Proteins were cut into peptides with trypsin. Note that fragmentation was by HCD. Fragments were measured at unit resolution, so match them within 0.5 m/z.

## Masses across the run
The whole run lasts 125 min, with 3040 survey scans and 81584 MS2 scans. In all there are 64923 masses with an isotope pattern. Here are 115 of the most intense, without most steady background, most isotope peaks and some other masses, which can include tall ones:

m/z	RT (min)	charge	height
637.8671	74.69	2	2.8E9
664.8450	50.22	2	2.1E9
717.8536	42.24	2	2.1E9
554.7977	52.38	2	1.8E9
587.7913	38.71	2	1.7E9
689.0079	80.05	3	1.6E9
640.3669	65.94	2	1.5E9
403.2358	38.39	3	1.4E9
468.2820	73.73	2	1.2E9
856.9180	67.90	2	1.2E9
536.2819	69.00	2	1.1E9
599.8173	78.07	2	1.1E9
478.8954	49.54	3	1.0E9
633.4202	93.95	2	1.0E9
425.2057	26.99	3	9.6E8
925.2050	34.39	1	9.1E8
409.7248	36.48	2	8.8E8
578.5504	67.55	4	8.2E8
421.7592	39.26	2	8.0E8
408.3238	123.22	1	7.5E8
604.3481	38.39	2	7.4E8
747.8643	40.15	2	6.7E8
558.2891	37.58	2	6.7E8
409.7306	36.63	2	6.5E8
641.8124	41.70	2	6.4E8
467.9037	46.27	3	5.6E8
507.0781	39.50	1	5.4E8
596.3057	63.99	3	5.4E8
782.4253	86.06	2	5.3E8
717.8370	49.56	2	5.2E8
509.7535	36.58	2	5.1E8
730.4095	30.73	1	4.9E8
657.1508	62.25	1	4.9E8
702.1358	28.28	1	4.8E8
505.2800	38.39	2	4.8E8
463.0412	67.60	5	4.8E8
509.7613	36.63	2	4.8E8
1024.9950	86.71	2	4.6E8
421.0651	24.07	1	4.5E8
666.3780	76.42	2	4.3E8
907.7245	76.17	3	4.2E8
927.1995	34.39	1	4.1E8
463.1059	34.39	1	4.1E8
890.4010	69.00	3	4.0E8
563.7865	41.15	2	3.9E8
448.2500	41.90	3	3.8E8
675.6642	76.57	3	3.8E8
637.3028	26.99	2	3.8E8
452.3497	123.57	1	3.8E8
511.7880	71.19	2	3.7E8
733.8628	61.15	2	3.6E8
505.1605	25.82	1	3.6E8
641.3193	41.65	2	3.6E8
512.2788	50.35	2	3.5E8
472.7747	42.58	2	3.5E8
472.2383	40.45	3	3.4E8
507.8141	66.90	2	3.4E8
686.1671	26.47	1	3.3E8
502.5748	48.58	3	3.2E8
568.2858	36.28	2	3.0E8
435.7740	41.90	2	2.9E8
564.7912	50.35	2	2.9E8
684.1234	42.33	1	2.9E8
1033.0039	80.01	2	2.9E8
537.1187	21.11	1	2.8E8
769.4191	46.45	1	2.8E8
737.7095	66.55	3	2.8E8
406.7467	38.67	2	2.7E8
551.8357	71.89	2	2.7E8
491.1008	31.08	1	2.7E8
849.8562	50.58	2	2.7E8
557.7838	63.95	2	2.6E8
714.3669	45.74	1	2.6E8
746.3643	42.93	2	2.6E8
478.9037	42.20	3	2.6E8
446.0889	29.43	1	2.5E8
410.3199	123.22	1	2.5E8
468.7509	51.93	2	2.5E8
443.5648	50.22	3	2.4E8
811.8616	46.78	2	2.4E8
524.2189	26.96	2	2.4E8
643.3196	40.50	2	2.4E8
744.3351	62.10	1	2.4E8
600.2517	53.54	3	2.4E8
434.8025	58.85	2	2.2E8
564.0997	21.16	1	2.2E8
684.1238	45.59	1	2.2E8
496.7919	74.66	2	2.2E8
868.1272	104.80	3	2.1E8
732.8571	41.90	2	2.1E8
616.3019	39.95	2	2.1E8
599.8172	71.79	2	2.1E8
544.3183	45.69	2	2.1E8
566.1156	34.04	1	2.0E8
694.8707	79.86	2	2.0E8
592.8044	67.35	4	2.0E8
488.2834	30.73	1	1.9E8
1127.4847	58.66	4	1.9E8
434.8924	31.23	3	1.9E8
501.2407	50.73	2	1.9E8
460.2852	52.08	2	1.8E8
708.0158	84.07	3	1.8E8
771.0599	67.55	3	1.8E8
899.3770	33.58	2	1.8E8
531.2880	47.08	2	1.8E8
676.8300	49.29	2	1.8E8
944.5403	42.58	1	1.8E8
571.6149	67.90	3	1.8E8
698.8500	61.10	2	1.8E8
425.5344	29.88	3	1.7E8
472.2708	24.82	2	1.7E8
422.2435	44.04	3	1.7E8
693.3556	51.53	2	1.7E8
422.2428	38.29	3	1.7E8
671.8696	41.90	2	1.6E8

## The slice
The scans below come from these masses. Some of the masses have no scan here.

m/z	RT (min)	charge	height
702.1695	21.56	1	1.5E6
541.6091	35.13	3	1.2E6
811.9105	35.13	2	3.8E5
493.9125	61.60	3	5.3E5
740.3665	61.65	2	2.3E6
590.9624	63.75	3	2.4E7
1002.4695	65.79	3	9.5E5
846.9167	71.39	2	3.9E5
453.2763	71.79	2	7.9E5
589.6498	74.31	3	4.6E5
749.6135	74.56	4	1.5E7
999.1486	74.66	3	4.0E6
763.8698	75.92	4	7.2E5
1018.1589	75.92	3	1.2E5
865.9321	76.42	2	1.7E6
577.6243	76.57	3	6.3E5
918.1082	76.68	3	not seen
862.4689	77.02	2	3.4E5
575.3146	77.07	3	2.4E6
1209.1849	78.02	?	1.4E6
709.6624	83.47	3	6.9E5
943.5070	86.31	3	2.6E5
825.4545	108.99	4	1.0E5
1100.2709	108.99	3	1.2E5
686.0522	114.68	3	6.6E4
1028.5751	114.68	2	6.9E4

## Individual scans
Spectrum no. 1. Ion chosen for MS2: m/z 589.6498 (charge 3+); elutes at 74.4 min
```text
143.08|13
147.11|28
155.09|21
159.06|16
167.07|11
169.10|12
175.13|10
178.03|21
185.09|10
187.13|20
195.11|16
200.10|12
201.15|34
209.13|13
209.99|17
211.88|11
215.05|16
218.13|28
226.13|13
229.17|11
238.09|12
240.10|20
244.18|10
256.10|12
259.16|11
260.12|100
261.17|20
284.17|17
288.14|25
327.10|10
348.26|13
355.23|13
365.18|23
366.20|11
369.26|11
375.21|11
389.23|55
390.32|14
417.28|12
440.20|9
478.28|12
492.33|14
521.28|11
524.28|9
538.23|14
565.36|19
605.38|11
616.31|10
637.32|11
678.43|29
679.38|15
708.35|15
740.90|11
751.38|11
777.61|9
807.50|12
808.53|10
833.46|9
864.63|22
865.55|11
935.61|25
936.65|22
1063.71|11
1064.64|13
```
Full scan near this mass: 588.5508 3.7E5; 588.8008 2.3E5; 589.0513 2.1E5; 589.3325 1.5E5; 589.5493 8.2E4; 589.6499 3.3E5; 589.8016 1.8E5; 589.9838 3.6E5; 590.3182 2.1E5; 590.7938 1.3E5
Annotation:
* 147.11 = y1
* 175.13 = b1
* 200.10 = y2-H2O
* 201.15 = y2-NH3
* 218.13 = y2
* 260.12 = a2
* 288.14 = b2
* 365.18 = y3
* 375.21 = b3
* 389.23 = y7++
* 478.28 = y4
* 565.36 = y5
* 678.43 = y6
* 679.38 = y6 iso1
* 740.90 = y14++
* 777.61 = y7
* 864.63 = y8
* 865.55 = y8 iso1
* 935.61 = y9
* 1063.71 = y10
What it could be:
1. [Carbamyl]-MLSAEEKASVLSLFAK, 90%

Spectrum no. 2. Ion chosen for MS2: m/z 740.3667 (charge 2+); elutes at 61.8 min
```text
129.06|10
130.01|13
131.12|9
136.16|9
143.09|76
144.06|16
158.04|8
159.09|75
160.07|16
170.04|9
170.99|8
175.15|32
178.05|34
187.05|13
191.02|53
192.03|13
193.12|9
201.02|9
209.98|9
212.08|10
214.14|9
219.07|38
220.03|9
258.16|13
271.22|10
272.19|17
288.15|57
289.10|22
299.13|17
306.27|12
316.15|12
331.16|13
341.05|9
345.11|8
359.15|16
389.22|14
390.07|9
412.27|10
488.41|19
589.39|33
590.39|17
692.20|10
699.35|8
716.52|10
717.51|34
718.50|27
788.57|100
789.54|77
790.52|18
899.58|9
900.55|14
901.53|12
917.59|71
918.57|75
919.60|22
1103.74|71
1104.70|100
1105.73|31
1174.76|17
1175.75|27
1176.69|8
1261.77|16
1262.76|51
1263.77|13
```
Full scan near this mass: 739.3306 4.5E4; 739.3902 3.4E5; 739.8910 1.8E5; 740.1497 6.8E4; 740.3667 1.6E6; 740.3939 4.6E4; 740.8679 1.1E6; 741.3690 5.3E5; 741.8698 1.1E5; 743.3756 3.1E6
Annotation:
* 159.09 = W immonium
* 175.15 = y1
* 191.02 = a2
* 219.07 = b2
* 271.22 = y2-NH3
* 288.15 = b3-H2O or y2
* 306.27 = b3
* 359.15 = b4-H2O or y6++
* 389.22 = y3
* 488.41 = y4
* 589.39 = y5
* 590.39 = y5 iso1
* 692.20 = b6
* 717.51 = y6
* 788.57 = y7
* 899.58 = y8-H2O
* 900.55 = y8-NH3
* 917.59 = y8
* 1103.74 = y9
* 1174.76 = y10
* 1261.77 = y11
What it could be:
1. SMSAWEAQTVTLR, 99%

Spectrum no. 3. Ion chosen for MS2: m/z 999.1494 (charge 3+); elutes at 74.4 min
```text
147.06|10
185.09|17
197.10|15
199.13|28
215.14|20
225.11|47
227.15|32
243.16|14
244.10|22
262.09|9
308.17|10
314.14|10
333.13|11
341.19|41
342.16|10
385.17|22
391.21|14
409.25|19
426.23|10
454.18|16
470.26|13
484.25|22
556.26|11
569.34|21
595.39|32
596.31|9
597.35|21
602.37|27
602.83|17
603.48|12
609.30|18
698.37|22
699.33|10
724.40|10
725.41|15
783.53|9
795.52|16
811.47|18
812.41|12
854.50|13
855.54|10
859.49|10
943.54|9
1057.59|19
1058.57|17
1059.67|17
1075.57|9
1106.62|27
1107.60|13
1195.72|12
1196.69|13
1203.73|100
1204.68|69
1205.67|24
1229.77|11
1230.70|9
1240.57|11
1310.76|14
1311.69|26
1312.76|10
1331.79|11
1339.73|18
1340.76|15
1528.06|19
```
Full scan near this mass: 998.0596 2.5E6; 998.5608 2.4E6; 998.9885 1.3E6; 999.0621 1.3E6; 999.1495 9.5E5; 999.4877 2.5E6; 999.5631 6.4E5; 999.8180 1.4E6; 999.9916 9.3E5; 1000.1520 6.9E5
Annotation:
* 147.06 = y1
* 197.10 = a2
* 225.11 = b2
* 262.09 = y2
* 385.17 = b3
* 391.21 = y3
* 470.26 = a4
* 569.34 = b5
* 602.37 = y11++
* 609.30 = y5
* 698.37 = b6
* 699.33 = b6 iso1
* 724.40 = y6
* 783.53 = b14++
* 795.52 = y7
* 811.47 = b7
* 1106.62 = y10
* 1107.60 = y10 iso1
* 1203.73 = y11
* 1204.68 = y11 iso1
* 1240.57 = b11
* 1311.69 = a12
* 1339.73 = b12
* 1340.76 = b12 iso1
What it could be:
1. SHC[Carbamidomethyl]IAEIDKDAVPENLPPLTADFAEDK, 99%

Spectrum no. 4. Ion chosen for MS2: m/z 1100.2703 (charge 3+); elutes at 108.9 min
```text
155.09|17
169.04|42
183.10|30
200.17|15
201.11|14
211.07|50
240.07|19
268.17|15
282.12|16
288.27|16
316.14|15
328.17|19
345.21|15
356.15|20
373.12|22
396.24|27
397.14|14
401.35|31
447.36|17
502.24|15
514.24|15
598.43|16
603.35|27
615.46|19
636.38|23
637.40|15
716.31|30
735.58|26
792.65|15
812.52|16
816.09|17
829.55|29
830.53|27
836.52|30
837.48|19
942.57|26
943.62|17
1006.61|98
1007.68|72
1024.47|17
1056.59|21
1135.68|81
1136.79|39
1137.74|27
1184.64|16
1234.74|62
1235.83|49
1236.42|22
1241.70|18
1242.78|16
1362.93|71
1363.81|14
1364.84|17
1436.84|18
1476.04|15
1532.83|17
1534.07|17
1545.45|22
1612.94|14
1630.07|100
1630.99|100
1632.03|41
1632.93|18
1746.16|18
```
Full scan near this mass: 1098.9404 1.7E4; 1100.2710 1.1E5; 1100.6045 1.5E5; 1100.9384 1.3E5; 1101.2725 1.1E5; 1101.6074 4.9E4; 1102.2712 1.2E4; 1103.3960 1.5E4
Annotation:
* 211.07 = b2
* 282.12 = b3
* 328.17 = y3-NH3
* 345.21 = y3
* 401.35 = a4
* 615.46 = b6
* 636.38 = y5
* 716.31 = b7
* 735.58 = y6
* 829.55 = b8
* 836.52 = y7
* 837.48 = y7 iso1
* 942.57 = b9
* 943.62 = b9 iso1
* 1006.61 = y9
* 1007.68 = y9 iso1
* 1135.68 = y10
* 1136.79 = y10 iso1
* 1184.64 = b11
* 1234.74 = y11
* 1362.93 = y12
* 1363.81 = y12 iso1
* 1532.83 = y14
* 1612.94 = y15-NH3
* 1630.07 = y15
* 1630.99 = y15 iso1
What it could be:
1. LPAFGETLLLELEKDPGLQVEGLTVQYLGR, 99%

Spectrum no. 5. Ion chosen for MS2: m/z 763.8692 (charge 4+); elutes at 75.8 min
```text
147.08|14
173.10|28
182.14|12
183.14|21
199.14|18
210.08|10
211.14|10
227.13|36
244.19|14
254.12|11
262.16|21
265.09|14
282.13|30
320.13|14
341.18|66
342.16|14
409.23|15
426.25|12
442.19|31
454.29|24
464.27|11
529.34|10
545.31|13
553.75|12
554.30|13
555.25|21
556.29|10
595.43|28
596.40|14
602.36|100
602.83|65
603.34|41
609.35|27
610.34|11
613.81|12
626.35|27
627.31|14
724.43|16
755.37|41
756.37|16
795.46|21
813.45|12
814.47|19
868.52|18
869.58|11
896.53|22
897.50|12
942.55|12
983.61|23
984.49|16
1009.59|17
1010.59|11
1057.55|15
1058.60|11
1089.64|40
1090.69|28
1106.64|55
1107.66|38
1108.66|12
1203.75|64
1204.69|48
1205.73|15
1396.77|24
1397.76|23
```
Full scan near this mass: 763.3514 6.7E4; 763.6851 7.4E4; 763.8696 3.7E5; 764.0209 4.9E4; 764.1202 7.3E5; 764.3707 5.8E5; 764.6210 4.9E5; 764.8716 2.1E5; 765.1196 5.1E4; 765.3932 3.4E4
Annotation:
* 147.08 = y1
* 244.19 = y2-H2O
* 254.12 = a2
* 262.16 = y2
* 282.13 = b2
* 442.19 = b3
* 555.25 = b4
* 556.29 = b4 iso1
* 602.36 = y11++
* 609.35 = y5
* 610.34 = y5 iso1
* 613.81 = b10++
* 626.35 = b5
* 627.31 = b5 iso1
* 724.43 = y6
* 755.37 = b6
* 756.37 = b6 iso1
* 795.46 = y7
* 868.52 = b7
* 869.58 = b7 iso1
* 896.53 = y8
* 897.50 = y8 iso1
* 983.61 = b8
* 984.49 = b8 iso1
* 1009.59 = y9
* 1010.59 = y9 iso1
* 1089.64 = y10-NH3
* 1090.69 = y10-NH3 iso1
* 1106.64 = y10
* 1107.66 = y10 iso1
* 1203.75 = y11
* 1204.69 = y11 iso1
* 1396.77 = b12
* 1397.76 = b12 iso1
What it could be:
1. SH[Carbamidomethyl]C[Carbamidomethyl]IAEIDKDAVPENLPPLTADFAEDK, 45%
2. [Carbamidomethyl]-SHC[Carbamidomethyl]IAEIDKDAVPENLPPLTADFAEDK, 30%
These differ only in where the modification sits.

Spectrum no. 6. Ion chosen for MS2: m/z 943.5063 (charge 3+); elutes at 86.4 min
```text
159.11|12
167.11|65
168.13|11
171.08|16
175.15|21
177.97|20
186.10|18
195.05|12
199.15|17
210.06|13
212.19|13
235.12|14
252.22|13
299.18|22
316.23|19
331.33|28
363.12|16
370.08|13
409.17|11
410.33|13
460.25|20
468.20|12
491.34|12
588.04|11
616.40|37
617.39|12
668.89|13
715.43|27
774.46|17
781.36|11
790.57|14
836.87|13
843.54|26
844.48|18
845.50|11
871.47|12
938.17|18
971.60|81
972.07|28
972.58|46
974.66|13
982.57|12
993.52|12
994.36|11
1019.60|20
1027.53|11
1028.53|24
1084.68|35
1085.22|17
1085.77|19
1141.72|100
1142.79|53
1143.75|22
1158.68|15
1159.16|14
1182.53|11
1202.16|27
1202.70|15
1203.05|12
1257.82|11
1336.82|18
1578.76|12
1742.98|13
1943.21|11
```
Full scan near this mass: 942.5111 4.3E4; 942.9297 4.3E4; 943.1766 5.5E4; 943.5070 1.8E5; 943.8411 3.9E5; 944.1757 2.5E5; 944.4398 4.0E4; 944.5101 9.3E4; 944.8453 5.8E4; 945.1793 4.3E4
Annotation:
* 175.15 = y1
* 186.10 = b2
* 299.18 = b3
* 331.33 = y3 or b6++
* 410.33 = b4-NH3
* 460.25 = y4
* 616.40 = y6
* 617.39 = y6 iso1
* 715.43 = y7
* 774.46 = b7
* 843.54 = y8
* 871.47 = y15++
* 971.60 = y9
* 974.66 = b9
* 993.52 = b17++
* 1028.53 = y18++
* 1084.68 = y10
* 1141.72 = y11
* 1142.79 = y11 iso1
* 1578.76 = y14
What it could be:
1. KGIQSFLLSIYNEH[Carbamidomethyl]GIQQVGVEVGR, 55%
2. KGIQSFLLSIYNE[Carbamidomethyl]HGIQQVGVEVGR, 20%
These differ only in where the modification sits.

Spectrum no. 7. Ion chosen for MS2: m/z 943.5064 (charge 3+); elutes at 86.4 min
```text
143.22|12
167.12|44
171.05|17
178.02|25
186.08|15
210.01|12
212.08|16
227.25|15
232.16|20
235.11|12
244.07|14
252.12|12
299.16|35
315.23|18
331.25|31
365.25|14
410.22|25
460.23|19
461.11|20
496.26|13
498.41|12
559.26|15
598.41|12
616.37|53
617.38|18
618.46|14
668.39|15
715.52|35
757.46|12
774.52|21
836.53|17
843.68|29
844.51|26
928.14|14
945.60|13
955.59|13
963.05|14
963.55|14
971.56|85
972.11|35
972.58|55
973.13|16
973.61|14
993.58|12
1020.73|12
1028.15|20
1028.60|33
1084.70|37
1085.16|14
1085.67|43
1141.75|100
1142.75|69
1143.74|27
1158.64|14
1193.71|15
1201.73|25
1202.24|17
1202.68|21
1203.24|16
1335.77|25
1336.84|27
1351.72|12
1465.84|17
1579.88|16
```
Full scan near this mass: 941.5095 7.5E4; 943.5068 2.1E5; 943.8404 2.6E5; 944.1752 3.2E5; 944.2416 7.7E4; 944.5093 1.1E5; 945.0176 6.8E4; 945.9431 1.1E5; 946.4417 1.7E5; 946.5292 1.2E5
Annotation:
* 186.08 = b2
* 232.16 = y2
* 299.16 = b3
* 331.25 = y3
* 410.22 = b4-NH3
* 460.23 = y4
* 496.26 = b5-H2O
* 559.26 = y5
* 598.41 = y6-H2O
* 616.37 = y6
* 617.38 = y6 iso1
* 668.39 = y12++
* 715.52 = y7
* 757.46 = b7-NH3 or b20+++
* 774.52 = b7
* 928.14 = y16++
* 971.56 = y9
* 993.58 = b17++
* 1028.15 = y18++
* 1084.70 = y10
* 1141.75 = y11
* 1142.75 = y11 iso1
* 1201.73 = y21++
* 1335.77 = y12
What it could be:
1. KGIQSFLLSIYNEH[Carbamidomethyl]GIQQVGVEVGR, 75%

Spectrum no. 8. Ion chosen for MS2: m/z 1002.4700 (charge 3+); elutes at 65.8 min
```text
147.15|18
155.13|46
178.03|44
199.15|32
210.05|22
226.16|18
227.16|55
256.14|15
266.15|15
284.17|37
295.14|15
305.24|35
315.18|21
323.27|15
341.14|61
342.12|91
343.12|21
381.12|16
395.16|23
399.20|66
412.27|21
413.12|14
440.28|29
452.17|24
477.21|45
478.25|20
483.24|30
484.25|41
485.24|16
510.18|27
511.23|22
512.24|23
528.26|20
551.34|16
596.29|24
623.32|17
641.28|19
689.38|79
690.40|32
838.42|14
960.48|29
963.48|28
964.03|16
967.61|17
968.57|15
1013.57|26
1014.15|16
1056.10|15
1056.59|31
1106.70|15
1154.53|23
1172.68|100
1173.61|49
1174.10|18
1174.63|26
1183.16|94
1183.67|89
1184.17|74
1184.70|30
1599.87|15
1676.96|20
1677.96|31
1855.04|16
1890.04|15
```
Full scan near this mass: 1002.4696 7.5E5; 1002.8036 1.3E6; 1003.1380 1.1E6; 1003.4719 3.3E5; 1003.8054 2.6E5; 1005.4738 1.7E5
Annotation:
* 147.15 = y1
* 155.13 = b2
* 256.14 = a3
* 266.15 = b3-H2O
* 284.17 = b3
* 305.24 = y3
* 381.12 = b4-H2O
* 399.20 = b4
* 477.21 = y5
* 484.25 = a5
* 512.24 = b5
* 623.32 = b6-H2O
* 641.28 = b6
* 689.38 = y7
* 690.40 = y7 iso1
* 838.42 = a9
* 960.48 = y9
* 963.48 = y19++ or b10-H2O
* 1154.53 = y11-H2O
* 1172.68 = y11
* 1173.61 = y11 iso1
* 1174.10 = y24-H2O++
* 1183.16 = y24++
* 1855.04 = y18
What it could be:
1. GPEDLEPGADVAGAQAELLPDRDPDGDGTK, 90%

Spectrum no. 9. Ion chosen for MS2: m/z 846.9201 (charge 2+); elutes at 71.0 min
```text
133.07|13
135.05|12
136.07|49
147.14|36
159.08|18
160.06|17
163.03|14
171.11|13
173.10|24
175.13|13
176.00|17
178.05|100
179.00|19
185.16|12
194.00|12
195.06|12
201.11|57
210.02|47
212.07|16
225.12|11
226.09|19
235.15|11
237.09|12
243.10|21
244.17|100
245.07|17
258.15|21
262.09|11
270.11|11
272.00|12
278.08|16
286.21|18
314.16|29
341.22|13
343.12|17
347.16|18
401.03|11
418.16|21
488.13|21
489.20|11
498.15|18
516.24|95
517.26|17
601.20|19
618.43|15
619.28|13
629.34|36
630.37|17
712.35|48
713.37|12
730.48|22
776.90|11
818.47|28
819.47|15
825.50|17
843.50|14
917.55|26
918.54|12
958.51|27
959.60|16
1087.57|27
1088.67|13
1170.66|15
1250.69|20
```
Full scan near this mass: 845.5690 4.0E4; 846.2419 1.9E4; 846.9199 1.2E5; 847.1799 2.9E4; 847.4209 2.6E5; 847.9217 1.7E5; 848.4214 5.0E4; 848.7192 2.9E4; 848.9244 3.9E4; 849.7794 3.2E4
Annotation:
* 136.07 = Y immonium
* 147.14 = y1
* 173.10 = a2
* 201.11 = b2
* 258.15 = y2-H2O
* 286.21 = a3
* 314.16 = b3
* 347.16 = y3
* 418.16 = y4
* 516.24 = y10++
* 618.43 = y6
* 818.47 = y8
* 819.47 = y8 iso1
* 917.55 = y9
* 918.54 = y9 iso1
* 1087.57 = y11
* 1088.67 = y11 iso1
* 1250.69 = y12
What it could be:
1. AELEYGLVAEAEAAEK, 99%

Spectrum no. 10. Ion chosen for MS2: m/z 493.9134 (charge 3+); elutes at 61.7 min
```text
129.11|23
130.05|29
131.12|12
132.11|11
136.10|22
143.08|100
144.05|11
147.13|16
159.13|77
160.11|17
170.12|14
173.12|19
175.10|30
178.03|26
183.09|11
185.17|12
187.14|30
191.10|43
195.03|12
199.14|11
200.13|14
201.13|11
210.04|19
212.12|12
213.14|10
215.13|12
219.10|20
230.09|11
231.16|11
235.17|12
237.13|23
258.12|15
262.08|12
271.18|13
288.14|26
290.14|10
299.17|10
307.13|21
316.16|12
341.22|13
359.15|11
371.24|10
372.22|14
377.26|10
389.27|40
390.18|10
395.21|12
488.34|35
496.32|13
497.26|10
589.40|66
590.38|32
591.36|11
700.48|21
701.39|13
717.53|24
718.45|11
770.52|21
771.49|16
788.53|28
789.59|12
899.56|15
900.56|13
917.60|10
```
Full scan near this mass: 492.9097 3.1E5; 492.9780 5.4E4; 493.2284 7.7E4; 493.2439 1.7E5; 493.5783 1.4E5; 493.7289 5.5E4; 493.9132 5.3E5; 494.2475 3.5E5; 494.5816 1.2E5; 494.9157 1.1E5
Same neutral mass as scan 2, in a different charge state and at about the same time. Recurring here: scan 2's b2, y1, y3, y4, y5, y6, y7 and y8.
Annotation:
* 159.13 = W immonium
* 175.10 = y1
* 191.10 = a2
* 219.10 = b2
* 271.18 = y2-NH3
* 288.14 = y2 or b3-H2O
* 359.15 = b4-H2O or y6++
* 371.24 = y3-H2O
* 372.22 = y3-NH3
* 377.26 = b4
* 389.27 = y3
* 390.18 = y3 iso1
* 395.21 = y7++
* 488.34 = y4
* 589.40 = y5
* 590.38 = y5 iso1
* 717.53 = y6
* 718.45 = y6 iso1
* 788.53 = y7
* 789.59 = y7 iso1
* 917.60 = y8
What it could be:
1. SMSAWEAQTVTLR, 99%

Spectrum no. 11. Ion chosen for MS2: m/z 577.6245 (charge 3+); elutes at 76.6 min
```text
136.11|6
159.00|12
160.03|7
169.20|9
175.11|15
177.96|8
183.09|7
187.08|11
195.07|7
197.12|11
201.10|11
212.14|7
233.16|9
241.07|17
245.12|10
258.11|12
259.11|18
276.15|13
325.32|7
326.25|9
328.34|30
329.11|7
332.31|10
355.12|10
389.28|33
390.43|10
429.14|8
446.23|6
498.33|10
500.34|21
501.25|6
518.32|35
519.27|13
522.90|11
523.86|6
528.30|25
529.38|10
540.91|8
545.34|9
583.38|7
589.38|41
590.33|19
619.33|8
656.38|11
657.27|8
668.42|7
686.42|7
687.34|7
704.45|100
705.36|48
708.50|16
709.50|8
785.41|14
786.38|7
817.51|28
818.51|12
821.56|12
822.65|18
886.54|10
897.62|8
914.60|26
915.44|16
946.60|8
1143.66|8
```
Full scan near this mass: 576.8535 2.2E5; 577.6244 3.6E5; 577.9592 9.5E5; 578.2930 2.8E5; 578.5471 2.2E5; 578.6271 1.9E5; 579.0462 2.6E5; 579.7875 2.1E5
Annotation:
* 175.11 = y1
* 195.07 = y3++
* 245.12 = b2
* 276.15 = y2
* 332.31 = b3
* 389.28 = y3
* 390.43 = y3 iso1
* 429.14 = b4
* 500.34 = y4-H2O or a5
* 518.32 = y4
* 519.27 = y4 iso1
* 528.30 = b5
* 529.38 = b5 iso1
* 589.38 = y5
* 590.33 = y5 iso1
* 656.38 = b6
* 686.42 = y6-H2O
* 687.34 = y6-NH3
* 704.45 = y6
* 705.36 = y6 iso1
* 785.41 = b7
* 786.38 = b7 iso1
* 817.51 = y7
* 818.51 = y7 iso1
* 914.60 = b8
* 915.44 = b8 iso1
* 946.60 = y8
What it could be:
1. FPSPVQEEIDAELTR, 99%

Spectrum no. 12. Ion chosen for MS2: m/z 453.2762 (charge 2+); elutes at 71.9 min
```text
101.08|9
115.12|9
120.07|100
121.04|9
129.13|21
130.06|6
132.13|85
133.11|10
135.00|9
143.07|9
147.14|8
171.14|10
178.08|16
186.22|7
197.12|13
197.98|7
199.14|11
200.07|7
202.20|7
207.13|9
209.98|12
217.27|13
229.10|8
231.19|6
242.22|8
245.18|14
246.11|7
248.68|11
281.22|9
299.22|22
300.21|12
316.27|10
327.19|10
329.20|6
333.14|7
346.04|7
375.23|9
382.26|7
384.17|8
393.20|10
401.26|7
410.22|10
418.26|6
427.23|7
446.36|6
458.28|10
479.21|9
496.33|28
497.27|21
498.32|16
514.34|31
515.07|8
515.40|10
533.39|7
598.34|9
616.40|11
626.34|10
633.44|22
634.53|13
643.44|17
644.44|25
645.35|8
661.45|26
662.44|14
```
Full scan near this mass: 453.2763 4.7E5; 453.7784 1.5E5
Annotation:
* 101.08 = a1
* 120.07 = F immonium
* 132.13 = y1
* 186.22 = b2
* 245.18 = y2
* 281.22 = b3-H2O
* 299.22 = b3
* 410.22 = b4-NH3
* 427.23 = b4
* 479.21 = y4
* 496.33 = b5-H2O
* 514.34 = b5
* 643.44 = b6-H2O
* 661.45 = b6
* 662.44 = b6 iso1
What it could be:
1. KGIQSFLL, 99%

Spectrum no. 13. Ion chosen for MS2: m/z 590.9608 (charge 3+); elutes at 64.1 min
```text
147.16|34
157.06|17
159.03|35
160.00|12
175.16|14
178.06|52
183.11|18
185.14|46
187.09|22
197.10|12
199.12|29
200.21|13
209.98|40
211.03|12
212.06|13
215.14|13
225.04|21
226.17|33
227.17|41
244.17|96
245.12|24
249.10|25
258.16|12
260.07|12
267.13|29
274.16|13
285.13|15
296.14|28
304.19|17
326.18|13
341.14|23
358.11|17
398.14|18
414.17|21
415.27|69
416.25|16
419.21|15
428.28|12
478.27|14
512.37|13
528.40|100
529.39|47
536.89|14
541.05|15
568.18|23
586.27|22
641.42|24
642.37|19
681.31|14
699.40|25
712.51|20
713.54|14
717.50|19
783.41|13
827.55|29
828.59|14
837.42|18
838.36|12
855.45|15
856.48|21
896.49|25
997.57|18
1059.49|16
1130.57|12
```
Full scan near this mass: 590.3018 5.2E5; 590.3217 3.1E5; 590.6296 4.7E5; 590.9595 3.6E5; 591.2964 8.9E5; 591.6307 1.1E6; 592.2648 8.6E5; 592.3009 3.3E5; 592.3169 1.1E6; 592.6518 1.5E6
Annotation:
* 147.16 = y1
* 226.17 = y2-H2O
* 227.17 = y2-NH3 or b4-H2O++
* 244.17 = y2
* 249.10 = b2-H2O
* 267.13 = b2
* 358.11 = y3
* 414.17 = b3
* 415.27 = y4
* 416.25 = y4 iso1
* 428.28 = b8-H2O++
* 528.40 = y5
* 529.39 = y5 iso1
* 536.89 = y11++
* 586.27 = b5
* 641.42 = y6
* 681.31 = b6-H2O
* 699.40 = b6
* 712.51 = y7
* 827.55 = y8
* 828.59 = y8 iso1
* 855.45 = b8-H2O
* 1059.49 = b10
* 1130.57 = b11
What it could be:
1. EHFGDLSSADAILGNPK, 99%

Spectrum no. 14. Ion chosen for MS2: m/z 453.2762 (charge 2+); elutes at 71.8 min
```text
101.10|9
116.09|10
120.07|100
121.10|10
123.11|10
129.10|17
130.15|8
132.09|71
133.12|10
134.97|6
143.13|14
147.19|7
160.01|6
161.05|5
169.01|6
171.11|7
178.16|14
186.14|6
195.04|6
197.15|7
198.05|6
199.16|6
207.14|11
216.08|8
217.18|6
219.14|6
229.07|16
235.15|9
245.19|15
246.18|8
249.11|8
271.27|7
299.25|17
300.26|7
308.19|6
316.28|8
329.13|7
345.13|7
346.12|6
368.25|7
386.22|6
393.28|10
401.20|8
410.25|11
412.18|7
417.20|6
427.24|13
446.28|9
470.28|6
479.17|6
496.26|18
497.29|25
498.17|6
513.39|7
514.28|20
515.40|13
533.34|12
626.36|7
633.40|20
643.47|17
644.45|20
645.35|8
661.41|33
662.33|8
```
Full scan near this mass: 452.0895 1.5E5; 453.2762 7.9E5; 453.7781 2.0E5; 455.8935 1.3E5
Same precursor as scan 12 and at about the same time. Shared peaks include scan 12's b2, b3, b4, b5, b6, y1 and y2.
Annotation:
* 101.10 = a1
* 120.07 = F immonium
* 132.09 = y1
* 169.01 = b2-NH3
* 186.14 = b2
* 245.19 = y2
* 271.27 = a3
* 299.25 = b3
* 410.25 = b4-NH3
* 427.24 = b4
* 496.26 = b5-H2O
* 497.29 = b5-NH3
* 498.17 = b5-NH3 iso1
* 514.28 = b5
* 633.40 = a6
* 661.41 = b6
* 662.33 = b6 iso1
What it could be:
1. KGIQSFLL, 99%

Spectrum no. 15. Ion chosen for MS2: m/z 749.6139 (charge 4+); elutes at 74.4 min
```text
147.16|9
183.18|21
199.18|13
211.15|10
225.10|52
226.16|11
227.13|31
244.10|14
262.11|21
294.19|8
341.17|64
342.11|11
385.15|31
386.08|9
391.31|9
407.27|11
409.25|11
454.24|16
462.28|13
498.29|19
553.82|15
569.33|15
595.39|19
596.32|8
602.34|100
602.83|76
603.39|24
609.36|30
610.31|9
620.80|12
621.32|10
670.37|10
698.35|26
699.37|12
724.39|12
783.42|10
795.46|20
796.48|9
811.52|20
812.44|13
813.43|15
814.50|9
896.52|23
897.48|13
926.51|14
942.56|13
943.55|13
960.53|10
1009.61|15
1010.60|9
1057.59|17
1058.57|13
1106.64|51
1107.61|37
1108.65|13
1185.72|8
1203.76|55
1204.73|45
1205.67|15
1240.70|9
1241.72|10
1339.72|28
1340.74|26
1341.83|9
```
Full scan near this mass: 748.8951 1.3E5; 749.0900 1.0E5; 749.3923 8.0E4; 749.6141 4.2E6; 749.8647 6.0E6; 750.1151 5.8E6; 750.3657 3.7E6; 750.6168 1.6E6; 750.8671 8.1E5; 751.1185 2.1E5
The same neutral mass as scan 3, at another charge and at about the same time. The peaks in common include that scan's y2, y3, y5, y6, y7, y10, y11 and y11++.
Annotation:
* 147.16 = y1
* 225.10 = b2
* 262.11 = y2
* 385.15 = b3
* 386.08 = b3 iso1
* 391.31 = y3
* 462.28 = y4
* 498.29 = b4
* 553.82 = y10++
* 569.33 = b5
* 602.34 = y11++
* 609.36 = y5
* 610.31 = y5 iso1
* 620.80 = b11++
* 670.37 = b12++ or a6
* 698.35 = b6
* 699.37 = b6 iso1
* 724.39 = y6
* 783.42 = b14++ or a7
* 795.46 = y7
* 796.48 = y7 iso1
* 811.52 = b7
* 812.44 = b7 iso1
* 896.52 = y8
* 897.48 = y8 iso1
* 926.51 = b8
* 1009.61 = y9
* 1010.60 = y9 iso1
* 1106.64 = y10
* 1107.61 = y10 iso1
* 1203.76 = y11
* 1204.73 = y11 iso1
* 1240.70 = b11 or y23-H2O++
* 1339.72 = b12
* 1340.74 = b12 iso1
What it could be:
1. SHC[Carbamidomethyl]IAEIDKDAVPENLPPLTADFAEDK, 99%

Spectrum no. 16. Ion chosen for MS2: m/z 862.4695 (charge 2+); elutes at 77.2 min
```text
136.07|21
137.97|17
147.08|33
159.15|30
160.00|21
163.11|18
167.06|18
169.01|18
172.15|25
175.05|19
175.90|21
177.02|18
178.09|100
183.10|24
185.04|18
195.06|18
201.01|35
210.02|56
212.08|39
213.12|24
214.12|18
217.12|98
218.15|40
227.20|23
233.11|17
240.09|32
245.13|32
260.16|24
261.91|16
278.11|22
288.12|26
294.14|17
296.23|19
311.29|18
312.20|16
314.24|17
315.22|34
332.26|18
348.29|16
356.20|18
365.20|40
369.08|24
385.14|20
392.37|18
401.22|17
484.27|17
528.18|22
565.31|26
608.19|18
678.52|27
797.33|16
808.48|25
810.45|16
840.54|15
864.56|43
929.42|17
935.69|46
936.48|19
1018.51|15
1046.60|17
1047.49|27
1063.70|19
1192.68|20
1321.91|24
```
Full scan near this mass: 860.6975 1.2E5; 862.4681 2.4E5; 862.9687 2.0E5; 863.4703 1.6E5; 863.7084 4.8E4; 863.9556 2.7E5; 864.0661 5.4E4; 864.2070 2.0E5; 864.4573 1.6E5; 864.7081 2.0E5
Compared with scan 1, the neutral mass is about 43.00 Da lighter. Shared peaks include scan 1's y1, y3, y5, y6, y8, y9 and y10. Shifted by that mass: scan 1's b2 to 245.13, b3 to 332.26.
Annotation:
* 147.08 = y1
* 217.12 = a2
* 227.20 = b2-H2O
* 245.13 = b2
* 314.24 = b3-H2O
* 332.26 = b3
* 365.20 = y3
* 385.14 = b4-H2O
* 565.31 = y5
* 678.52 = y6
* 864.56 = y8
* 929.42 = b9-H2O
* 935.69 = y9
* 1018.51 = a10
* 1046.60 = b10 or y10-NH3
* 1063.70 = y10
* 1192.68 = y11
What it could be:
1. MLSAEEKASVLSLFAK, 99%

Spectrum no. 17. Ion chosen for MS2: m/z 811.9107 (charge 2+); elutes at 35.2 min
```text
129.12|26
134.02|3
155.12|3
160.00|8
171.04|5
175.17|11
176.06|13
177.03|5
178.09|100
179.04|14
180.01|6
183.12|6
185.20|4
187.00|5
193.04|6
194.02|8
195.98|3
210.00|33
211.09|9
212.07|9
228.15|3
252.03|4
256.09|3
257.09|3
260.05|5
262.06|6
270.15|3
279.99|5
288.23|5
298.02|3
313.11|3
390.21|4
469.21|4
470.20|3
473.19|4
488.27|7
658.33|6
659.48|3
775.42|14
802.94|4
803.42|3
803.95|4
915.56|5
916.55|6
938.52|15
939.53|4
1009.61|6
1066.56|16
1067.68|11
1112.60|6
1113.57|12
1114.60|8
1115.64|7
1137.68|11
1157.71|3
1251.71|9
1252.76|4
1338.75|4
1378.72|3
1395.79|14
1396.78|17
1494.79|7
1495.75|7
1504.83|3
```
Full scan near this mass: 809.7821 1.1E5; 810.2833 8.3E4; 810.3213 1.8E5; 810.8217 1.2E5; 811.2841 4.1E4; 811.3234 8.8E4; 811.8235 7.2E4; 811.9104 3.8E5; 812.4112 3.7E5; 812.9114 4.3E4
Annotation:
* 175.17 = y1
* 228.15 = b2
* 469.21 = b5-NH3
* 488.27 = y4
* 775.42 = y7
* 802.94 = prec-H2O++
* 938.52 = y8
* 939.53 = y8 iso1
* 1009.61 = y9
* 1066.56 = y10
* 1067.68 = y10 iso1
* 1137.68 = y11
* 1251.71 = y12
* 1252.76 = y12 iso1
* 1338.75 = y13
* 1378.72 = y14-NH3
* 1395.79 = y14
* 1494.79 = y15
* 1495.75 = y15 iso1
What it could be:
1. KVGSNAGAYGTEALER, 98%

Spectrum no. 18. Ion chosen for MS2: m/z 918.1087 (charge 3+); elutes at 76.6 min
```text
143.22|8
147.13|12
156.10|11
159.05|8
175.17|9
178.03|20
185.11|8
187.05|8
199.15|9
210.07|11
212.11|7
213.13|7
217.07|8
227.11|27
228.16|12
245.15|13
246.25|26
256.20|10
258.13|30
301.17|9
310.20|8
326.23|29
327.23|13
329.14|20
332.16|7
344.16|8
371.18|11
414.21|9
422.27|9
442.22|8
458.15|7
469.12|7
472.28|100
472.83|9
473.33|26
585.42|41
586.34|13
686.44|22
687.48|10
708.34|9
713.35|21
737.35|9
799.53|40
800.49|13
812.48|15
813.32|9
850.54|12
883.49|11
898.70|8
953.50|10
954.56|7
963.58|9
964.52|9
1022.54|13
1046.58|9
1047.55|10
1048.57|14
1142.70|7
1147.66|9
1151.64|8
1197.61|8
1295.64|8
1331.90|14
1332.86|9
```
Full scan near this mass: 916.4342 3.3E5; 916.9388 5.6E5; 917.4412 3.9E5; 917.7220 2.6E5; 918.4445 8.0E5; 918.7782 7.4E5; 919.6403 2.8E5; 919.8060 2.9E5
Annotation:
* 143.22 = b2
* 147.13 = y1
* 246.25 = y2
* 258.13 = b3
* 329.14 = b4
* 442.22 = b5
* 472.28 = y4
* 585.42 = y5
* 586.34 = y5 iso1
* 686.44 = y6
* 687.48 = y6 iso1
* 713.35 = b8
* 737.35 = y13++
* 799.53 = y7
* 800.49 = y7 iso1
* 850.54 = b9
* 898.70 = y8
* 1022.54 = b11
* 1142.70 = y10
* 1151.64 = b12
What it could be:
1. AADALSALHGDEQDSEDEVLTLPEVK, 99%

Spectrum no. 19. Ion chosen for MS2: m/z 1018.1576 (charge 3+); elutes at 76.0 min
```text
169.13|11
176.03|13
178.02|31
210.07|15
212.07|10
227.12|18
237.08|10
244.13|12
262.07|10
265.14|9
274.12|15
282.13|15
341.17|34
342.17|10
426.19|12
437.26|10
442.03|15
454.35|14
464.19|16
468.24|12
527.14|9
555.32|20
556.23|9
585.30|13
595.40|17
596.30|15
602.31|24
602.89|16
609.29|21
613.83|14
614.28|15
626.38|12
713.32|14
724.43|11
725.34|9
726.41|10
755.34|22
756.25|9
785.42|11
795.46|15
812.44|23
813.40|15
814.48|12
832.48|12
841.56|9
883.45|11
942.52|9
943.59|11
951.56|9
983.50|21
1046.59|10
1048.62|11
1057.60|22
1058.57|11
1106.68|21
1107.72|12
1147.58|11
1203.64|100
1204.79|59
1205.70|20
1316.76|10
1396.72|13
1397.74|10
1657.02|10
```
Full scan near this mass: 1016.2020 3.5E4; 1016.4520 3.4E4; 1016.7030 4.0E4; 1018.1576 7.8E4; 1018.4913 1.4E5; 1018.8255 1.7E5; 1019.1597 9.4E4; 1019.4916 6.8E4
Annotation:
* 244.13 = y2-H2O
* 262.07 = y2
* 282.13 = b2
* 555.32 = b4
* 556.23 = b4 iso1
* 602.31 = y11++
* 609.29 = y5
* 613.83 = b10++
* 626.38 = b5
* 724.43 = y6
* 755.34 = b6
* 756.25 = b6 iso1
* 795.46 = y7
* 983.50 = b8
* 1106.68 = y10
* 1107.72 = y10 iso1
* 1203.64 = y11
* 1204.79 = y11 iso1
* 1316.76 = y12
* 1396.72 = b12
* 1397.74 = b12 iso1
What it could be:
1. [Carbamidomethyl]-SHC[Carbamidomethyl]IAEIDKDAVPENLPPLTADFAEDK, 40%
2. SH[Carbamidomethyl]C[Carbamidomethyl]IAEIDKDAVPENLPPLTADFAEDK, 35%
These differ only in where the modification sits.

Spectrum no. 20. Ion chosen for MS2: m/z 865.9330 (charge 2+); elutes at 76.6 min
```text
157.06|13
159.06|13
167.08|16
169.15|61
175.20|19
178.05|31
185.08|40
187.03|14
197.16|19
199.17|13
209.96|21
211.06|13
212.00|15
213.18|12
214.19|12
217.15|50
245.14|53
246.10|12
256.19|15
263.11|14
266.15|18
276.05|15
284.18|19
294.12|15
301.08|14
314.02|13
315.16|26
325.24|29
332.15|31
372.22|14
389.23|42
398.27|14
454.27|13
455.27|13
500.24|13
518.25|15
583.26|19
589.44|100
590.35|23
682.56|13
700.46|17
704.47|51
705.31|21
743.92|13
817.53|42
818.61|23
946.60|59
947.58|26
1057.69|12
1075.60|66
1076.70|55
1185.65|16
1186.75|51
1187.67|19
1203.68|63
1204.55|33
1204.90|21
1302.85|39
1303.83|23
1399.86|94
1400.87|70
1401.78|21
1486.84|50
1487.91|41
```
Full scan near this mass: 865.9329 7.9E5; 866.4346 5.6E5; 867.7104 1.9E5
Same neutral mass as scan 11, at another charge and at about the same time. The peaks in common include scan 11's b3, y1, y3, y4, y5, y6, y7 and y8.
Annotation:
* 175.20 = y1
* 217.15 = a2
* 245.14 = b2
* 332.15 = b3
* 372.22 = y3-NH3
* 389.23 = y3
* 518.25 = y4
* 589.44 = y5
* 590.35 = y5 iso1
* 700.46 = y12++
* 704.47 = y6
* 705.31 = y6 iso1
* 743.92 = y13++
* 817.53 = y7
* 818.61 = y7 iso1
* 946.60 = y8
* 947.58 = y8 iso1
* 1057.69 = y9-H2O
* 1075.60 = y9
* 1076.70 = y9 iso1
* 1185.65 = y10-H2O or a11
* 1203.68 = y10
* 1204.55 = y10 iso1
* 1302.85 = y11
* 1303.83 = y11 iso1
* 1399.86 = y12
* 1400.87 = y12 iso1
* 1486.84 = y13
* 1487.91 = y13 iso1
What it could be:
1. FPSPVQEEIDAELTR, 99%

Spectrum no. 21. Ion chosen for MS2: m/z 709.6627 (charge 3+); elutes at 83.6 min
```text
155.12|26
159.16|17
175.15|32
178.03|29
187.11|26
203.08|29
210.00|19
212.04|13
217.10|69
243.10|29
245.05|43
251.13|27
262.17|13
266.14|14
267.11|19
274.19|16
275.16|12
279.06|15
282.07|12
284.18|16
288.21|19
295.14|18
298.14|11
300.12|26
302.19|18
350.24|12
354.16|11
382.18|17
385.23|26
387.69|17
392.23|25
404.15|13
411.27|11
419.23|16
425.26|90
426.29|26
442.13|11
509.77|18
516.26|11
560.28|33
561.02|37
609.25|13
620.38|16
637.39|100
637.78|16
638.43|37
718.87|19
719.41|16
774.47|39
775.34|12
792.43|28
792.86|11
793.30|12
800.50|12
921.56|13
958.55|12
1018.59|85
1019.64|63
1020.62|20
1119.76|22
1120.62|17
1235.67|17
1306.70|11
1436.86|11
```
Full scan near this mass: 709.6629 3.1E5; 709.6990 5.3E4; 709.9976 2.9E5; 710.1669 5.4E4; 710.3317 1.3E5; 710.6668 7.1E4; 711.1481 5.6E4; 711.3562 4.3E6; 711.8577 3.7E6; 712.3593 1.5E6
Annotation:
* 175.15 = y1
* 243.10 = b2
* 282.07 = b3-H2O
* 288.21 = y2
* 300.12 = b3
* 425.26 = y3
* 426.29 = y3 iso1
* 509.77 = y8++
* 516.26 = a5
* 560.28 = y9++
* 620.38 = y5-NH3
* 637.39 = y5
* 718.87 = y12++
* 774.47 = y6
* 775.34 = y6 iso1
* 792.43 = y13++
* 921.56 = y7
* 1018.59 = y8
* 1019.64 = y8 iso1
* 1436.86 = y12
What it could be:
1. [Acetyl]-AEGPFFMADTPFHPDHLR, 99%

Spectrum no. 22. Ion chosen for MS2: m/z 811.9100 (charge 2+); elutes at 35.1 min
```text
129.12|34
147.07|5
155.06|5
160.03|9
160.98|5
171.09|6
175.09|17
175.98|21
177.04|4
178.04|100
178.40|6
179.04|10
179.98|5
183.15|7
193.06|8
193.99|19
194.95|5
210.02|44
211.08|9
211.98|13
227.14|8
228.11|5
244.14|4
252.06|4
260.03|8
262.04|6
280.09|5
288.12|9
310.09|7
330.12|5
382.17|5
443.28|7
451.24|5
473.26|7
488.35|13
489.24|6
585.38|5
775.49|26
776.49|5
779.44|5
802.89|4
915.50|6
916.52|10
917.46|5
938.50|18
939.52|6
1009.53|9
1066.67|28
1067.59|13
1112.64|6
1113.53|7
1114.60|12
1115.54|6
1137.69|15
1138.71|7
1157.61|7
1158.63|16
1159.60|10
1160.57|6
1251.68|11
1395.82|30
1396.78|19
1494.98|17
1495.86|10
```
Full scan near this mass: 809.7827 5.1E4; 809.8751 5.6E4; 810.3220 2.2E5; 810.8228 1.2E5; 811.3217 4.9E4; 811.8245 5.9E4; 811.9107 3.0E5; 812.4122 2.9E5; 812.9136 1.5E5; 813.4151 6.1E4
The same precursor as scan 17 and at about the same time. Recurring here: that scan's y7, y8, y9, y10, y11, y12, y14 and y15.
Annotation:
* 175.09 = y1
* 488.35 = y4
* 489.24 = y4 iso1
* 775.49 = y7
* 776.49 = y7 iso1
* 938.50 = y8
* 939.52 = y8 iso1
* 1009.53 = y9
* 1066.67 = y10
* 1067.59 = y10 iso1
* 1137.69 = y11
* 1138.71 = y11 iso1
* 1251.68 = y12
* 1395.82 = y14
* 1396.78 = y14 iso1
* 1494.98 = y15
* 1495.86 = y15 iso1
What it could be:
1. KVGSNAGAYGTEALER, 99%

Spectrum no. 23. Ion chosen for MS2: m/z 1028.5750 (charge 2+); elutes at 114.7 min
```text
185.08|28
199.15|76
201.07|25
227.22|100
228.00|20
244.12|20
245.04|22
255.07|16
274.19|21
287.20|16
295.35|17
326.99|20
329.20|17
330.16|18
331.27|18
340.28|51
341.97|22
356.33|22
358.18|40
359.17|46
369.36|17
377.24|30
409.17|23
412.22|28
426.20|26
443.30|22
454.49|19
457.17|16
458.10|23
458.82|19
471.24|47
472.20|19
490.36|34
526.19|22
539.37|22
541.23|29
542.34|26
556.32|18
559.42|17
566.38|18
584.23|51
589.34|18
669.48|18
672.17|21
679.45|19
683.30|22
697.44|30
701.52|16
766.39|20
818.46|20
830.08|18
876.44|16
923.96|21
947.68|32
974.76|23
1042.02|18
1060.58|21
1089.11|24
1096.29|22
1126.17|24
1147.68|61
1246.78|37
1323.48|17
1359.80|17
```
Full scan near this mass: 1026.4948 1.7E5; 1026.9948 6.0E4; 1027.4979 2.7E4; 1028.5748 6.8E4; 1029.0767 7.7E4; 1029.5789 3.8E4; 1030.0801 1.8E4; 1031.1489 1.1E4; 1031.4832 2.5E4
Annotation:
* 199.15 = a2
* 227.22 = b2
* 340.28 = b3
* 377.24 = y3
* 490.36 = y4
* 589.34 = y5
* 669.48 = a6
* 679.45 = b6-H2O
* 697.44 = b6
* 818.46 = y7
* 947.68 = y8
* 1060.58 = y9
* 1147.68 = y10
* 1246.78 = y11
* 1359.80 = y12
What it could be:
1. LLLLDELVSLENDVIETK, 99%

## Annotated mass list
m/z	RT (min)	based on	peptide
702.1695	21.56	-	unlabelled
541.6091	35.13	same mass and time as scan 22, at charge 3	KVGSNAGAYGTEALER
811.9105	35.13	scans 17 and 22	KVGSNAGAYGTEALER
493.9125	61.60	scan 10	SMSAWEAQTVTLR
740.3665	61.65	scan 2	SMSAWEAQTVTLR
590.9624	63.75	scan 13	EHFGDLSSADAILGNPK
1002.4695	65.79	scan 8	GPEDLEPGADVAGAQAELLPDRDPDGDGTK
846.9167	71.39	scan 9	AELEYGLVAEAEAAEK
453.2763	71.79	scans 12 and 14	KGIQSFLL
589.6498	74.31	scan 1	[Carbamyl]-MLSAEEKASVLSLFAK
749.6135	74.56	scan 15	SHC[Carbamidomethyl]IAEIDKDAVPENLPPLTADFAEDK
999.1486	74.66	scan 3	SHC[Carbamidomethyl]IAEIDKDAVPENLPPLTADFAEDK
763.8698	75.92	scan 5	SH[Carbamidomethyl]C[Carbamidomethyl]IAEIDKDAVPENLPPLTADFAEDK (only a guess)
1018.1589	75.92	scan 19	[Carbamidomethyl]-SHC[Carbamidomethyl]IAEIDKDAVPENLPPLTADFAEDK (only a guess)
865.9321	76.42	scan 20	FPSPVQEEIDAELTR
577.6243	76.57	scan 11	FPSPVQEEIDAELTR
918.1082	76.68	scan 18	AADALSALHGDEQDSEDEVLTLPEVK
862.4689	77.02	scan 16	MLSAEEKASVLSLFAK
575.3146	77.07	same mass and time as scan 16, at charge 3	MLSAEEKASVLSLFAK
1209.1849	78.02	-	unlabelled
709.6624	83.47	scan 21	[Acetyl]-AEGPFFMADTPFHPDHLR
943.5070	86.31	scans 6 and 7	KGIQSFLLSIYNEH[Carbamidomethyl]GIQQVGVEVGR (uncertain)
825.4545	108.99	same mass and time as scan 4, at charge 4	LPAFGETLLLELEKDPGLQVEGLTVQYLGR
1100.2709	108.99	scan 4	LPAFGETLLLELEKDPGLQVEGLTVQYLGR
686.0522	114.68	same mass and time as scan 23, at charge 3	LLLLDELVSLENDVIETK
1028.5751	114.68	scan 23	LLLLDELVSLENDVIETK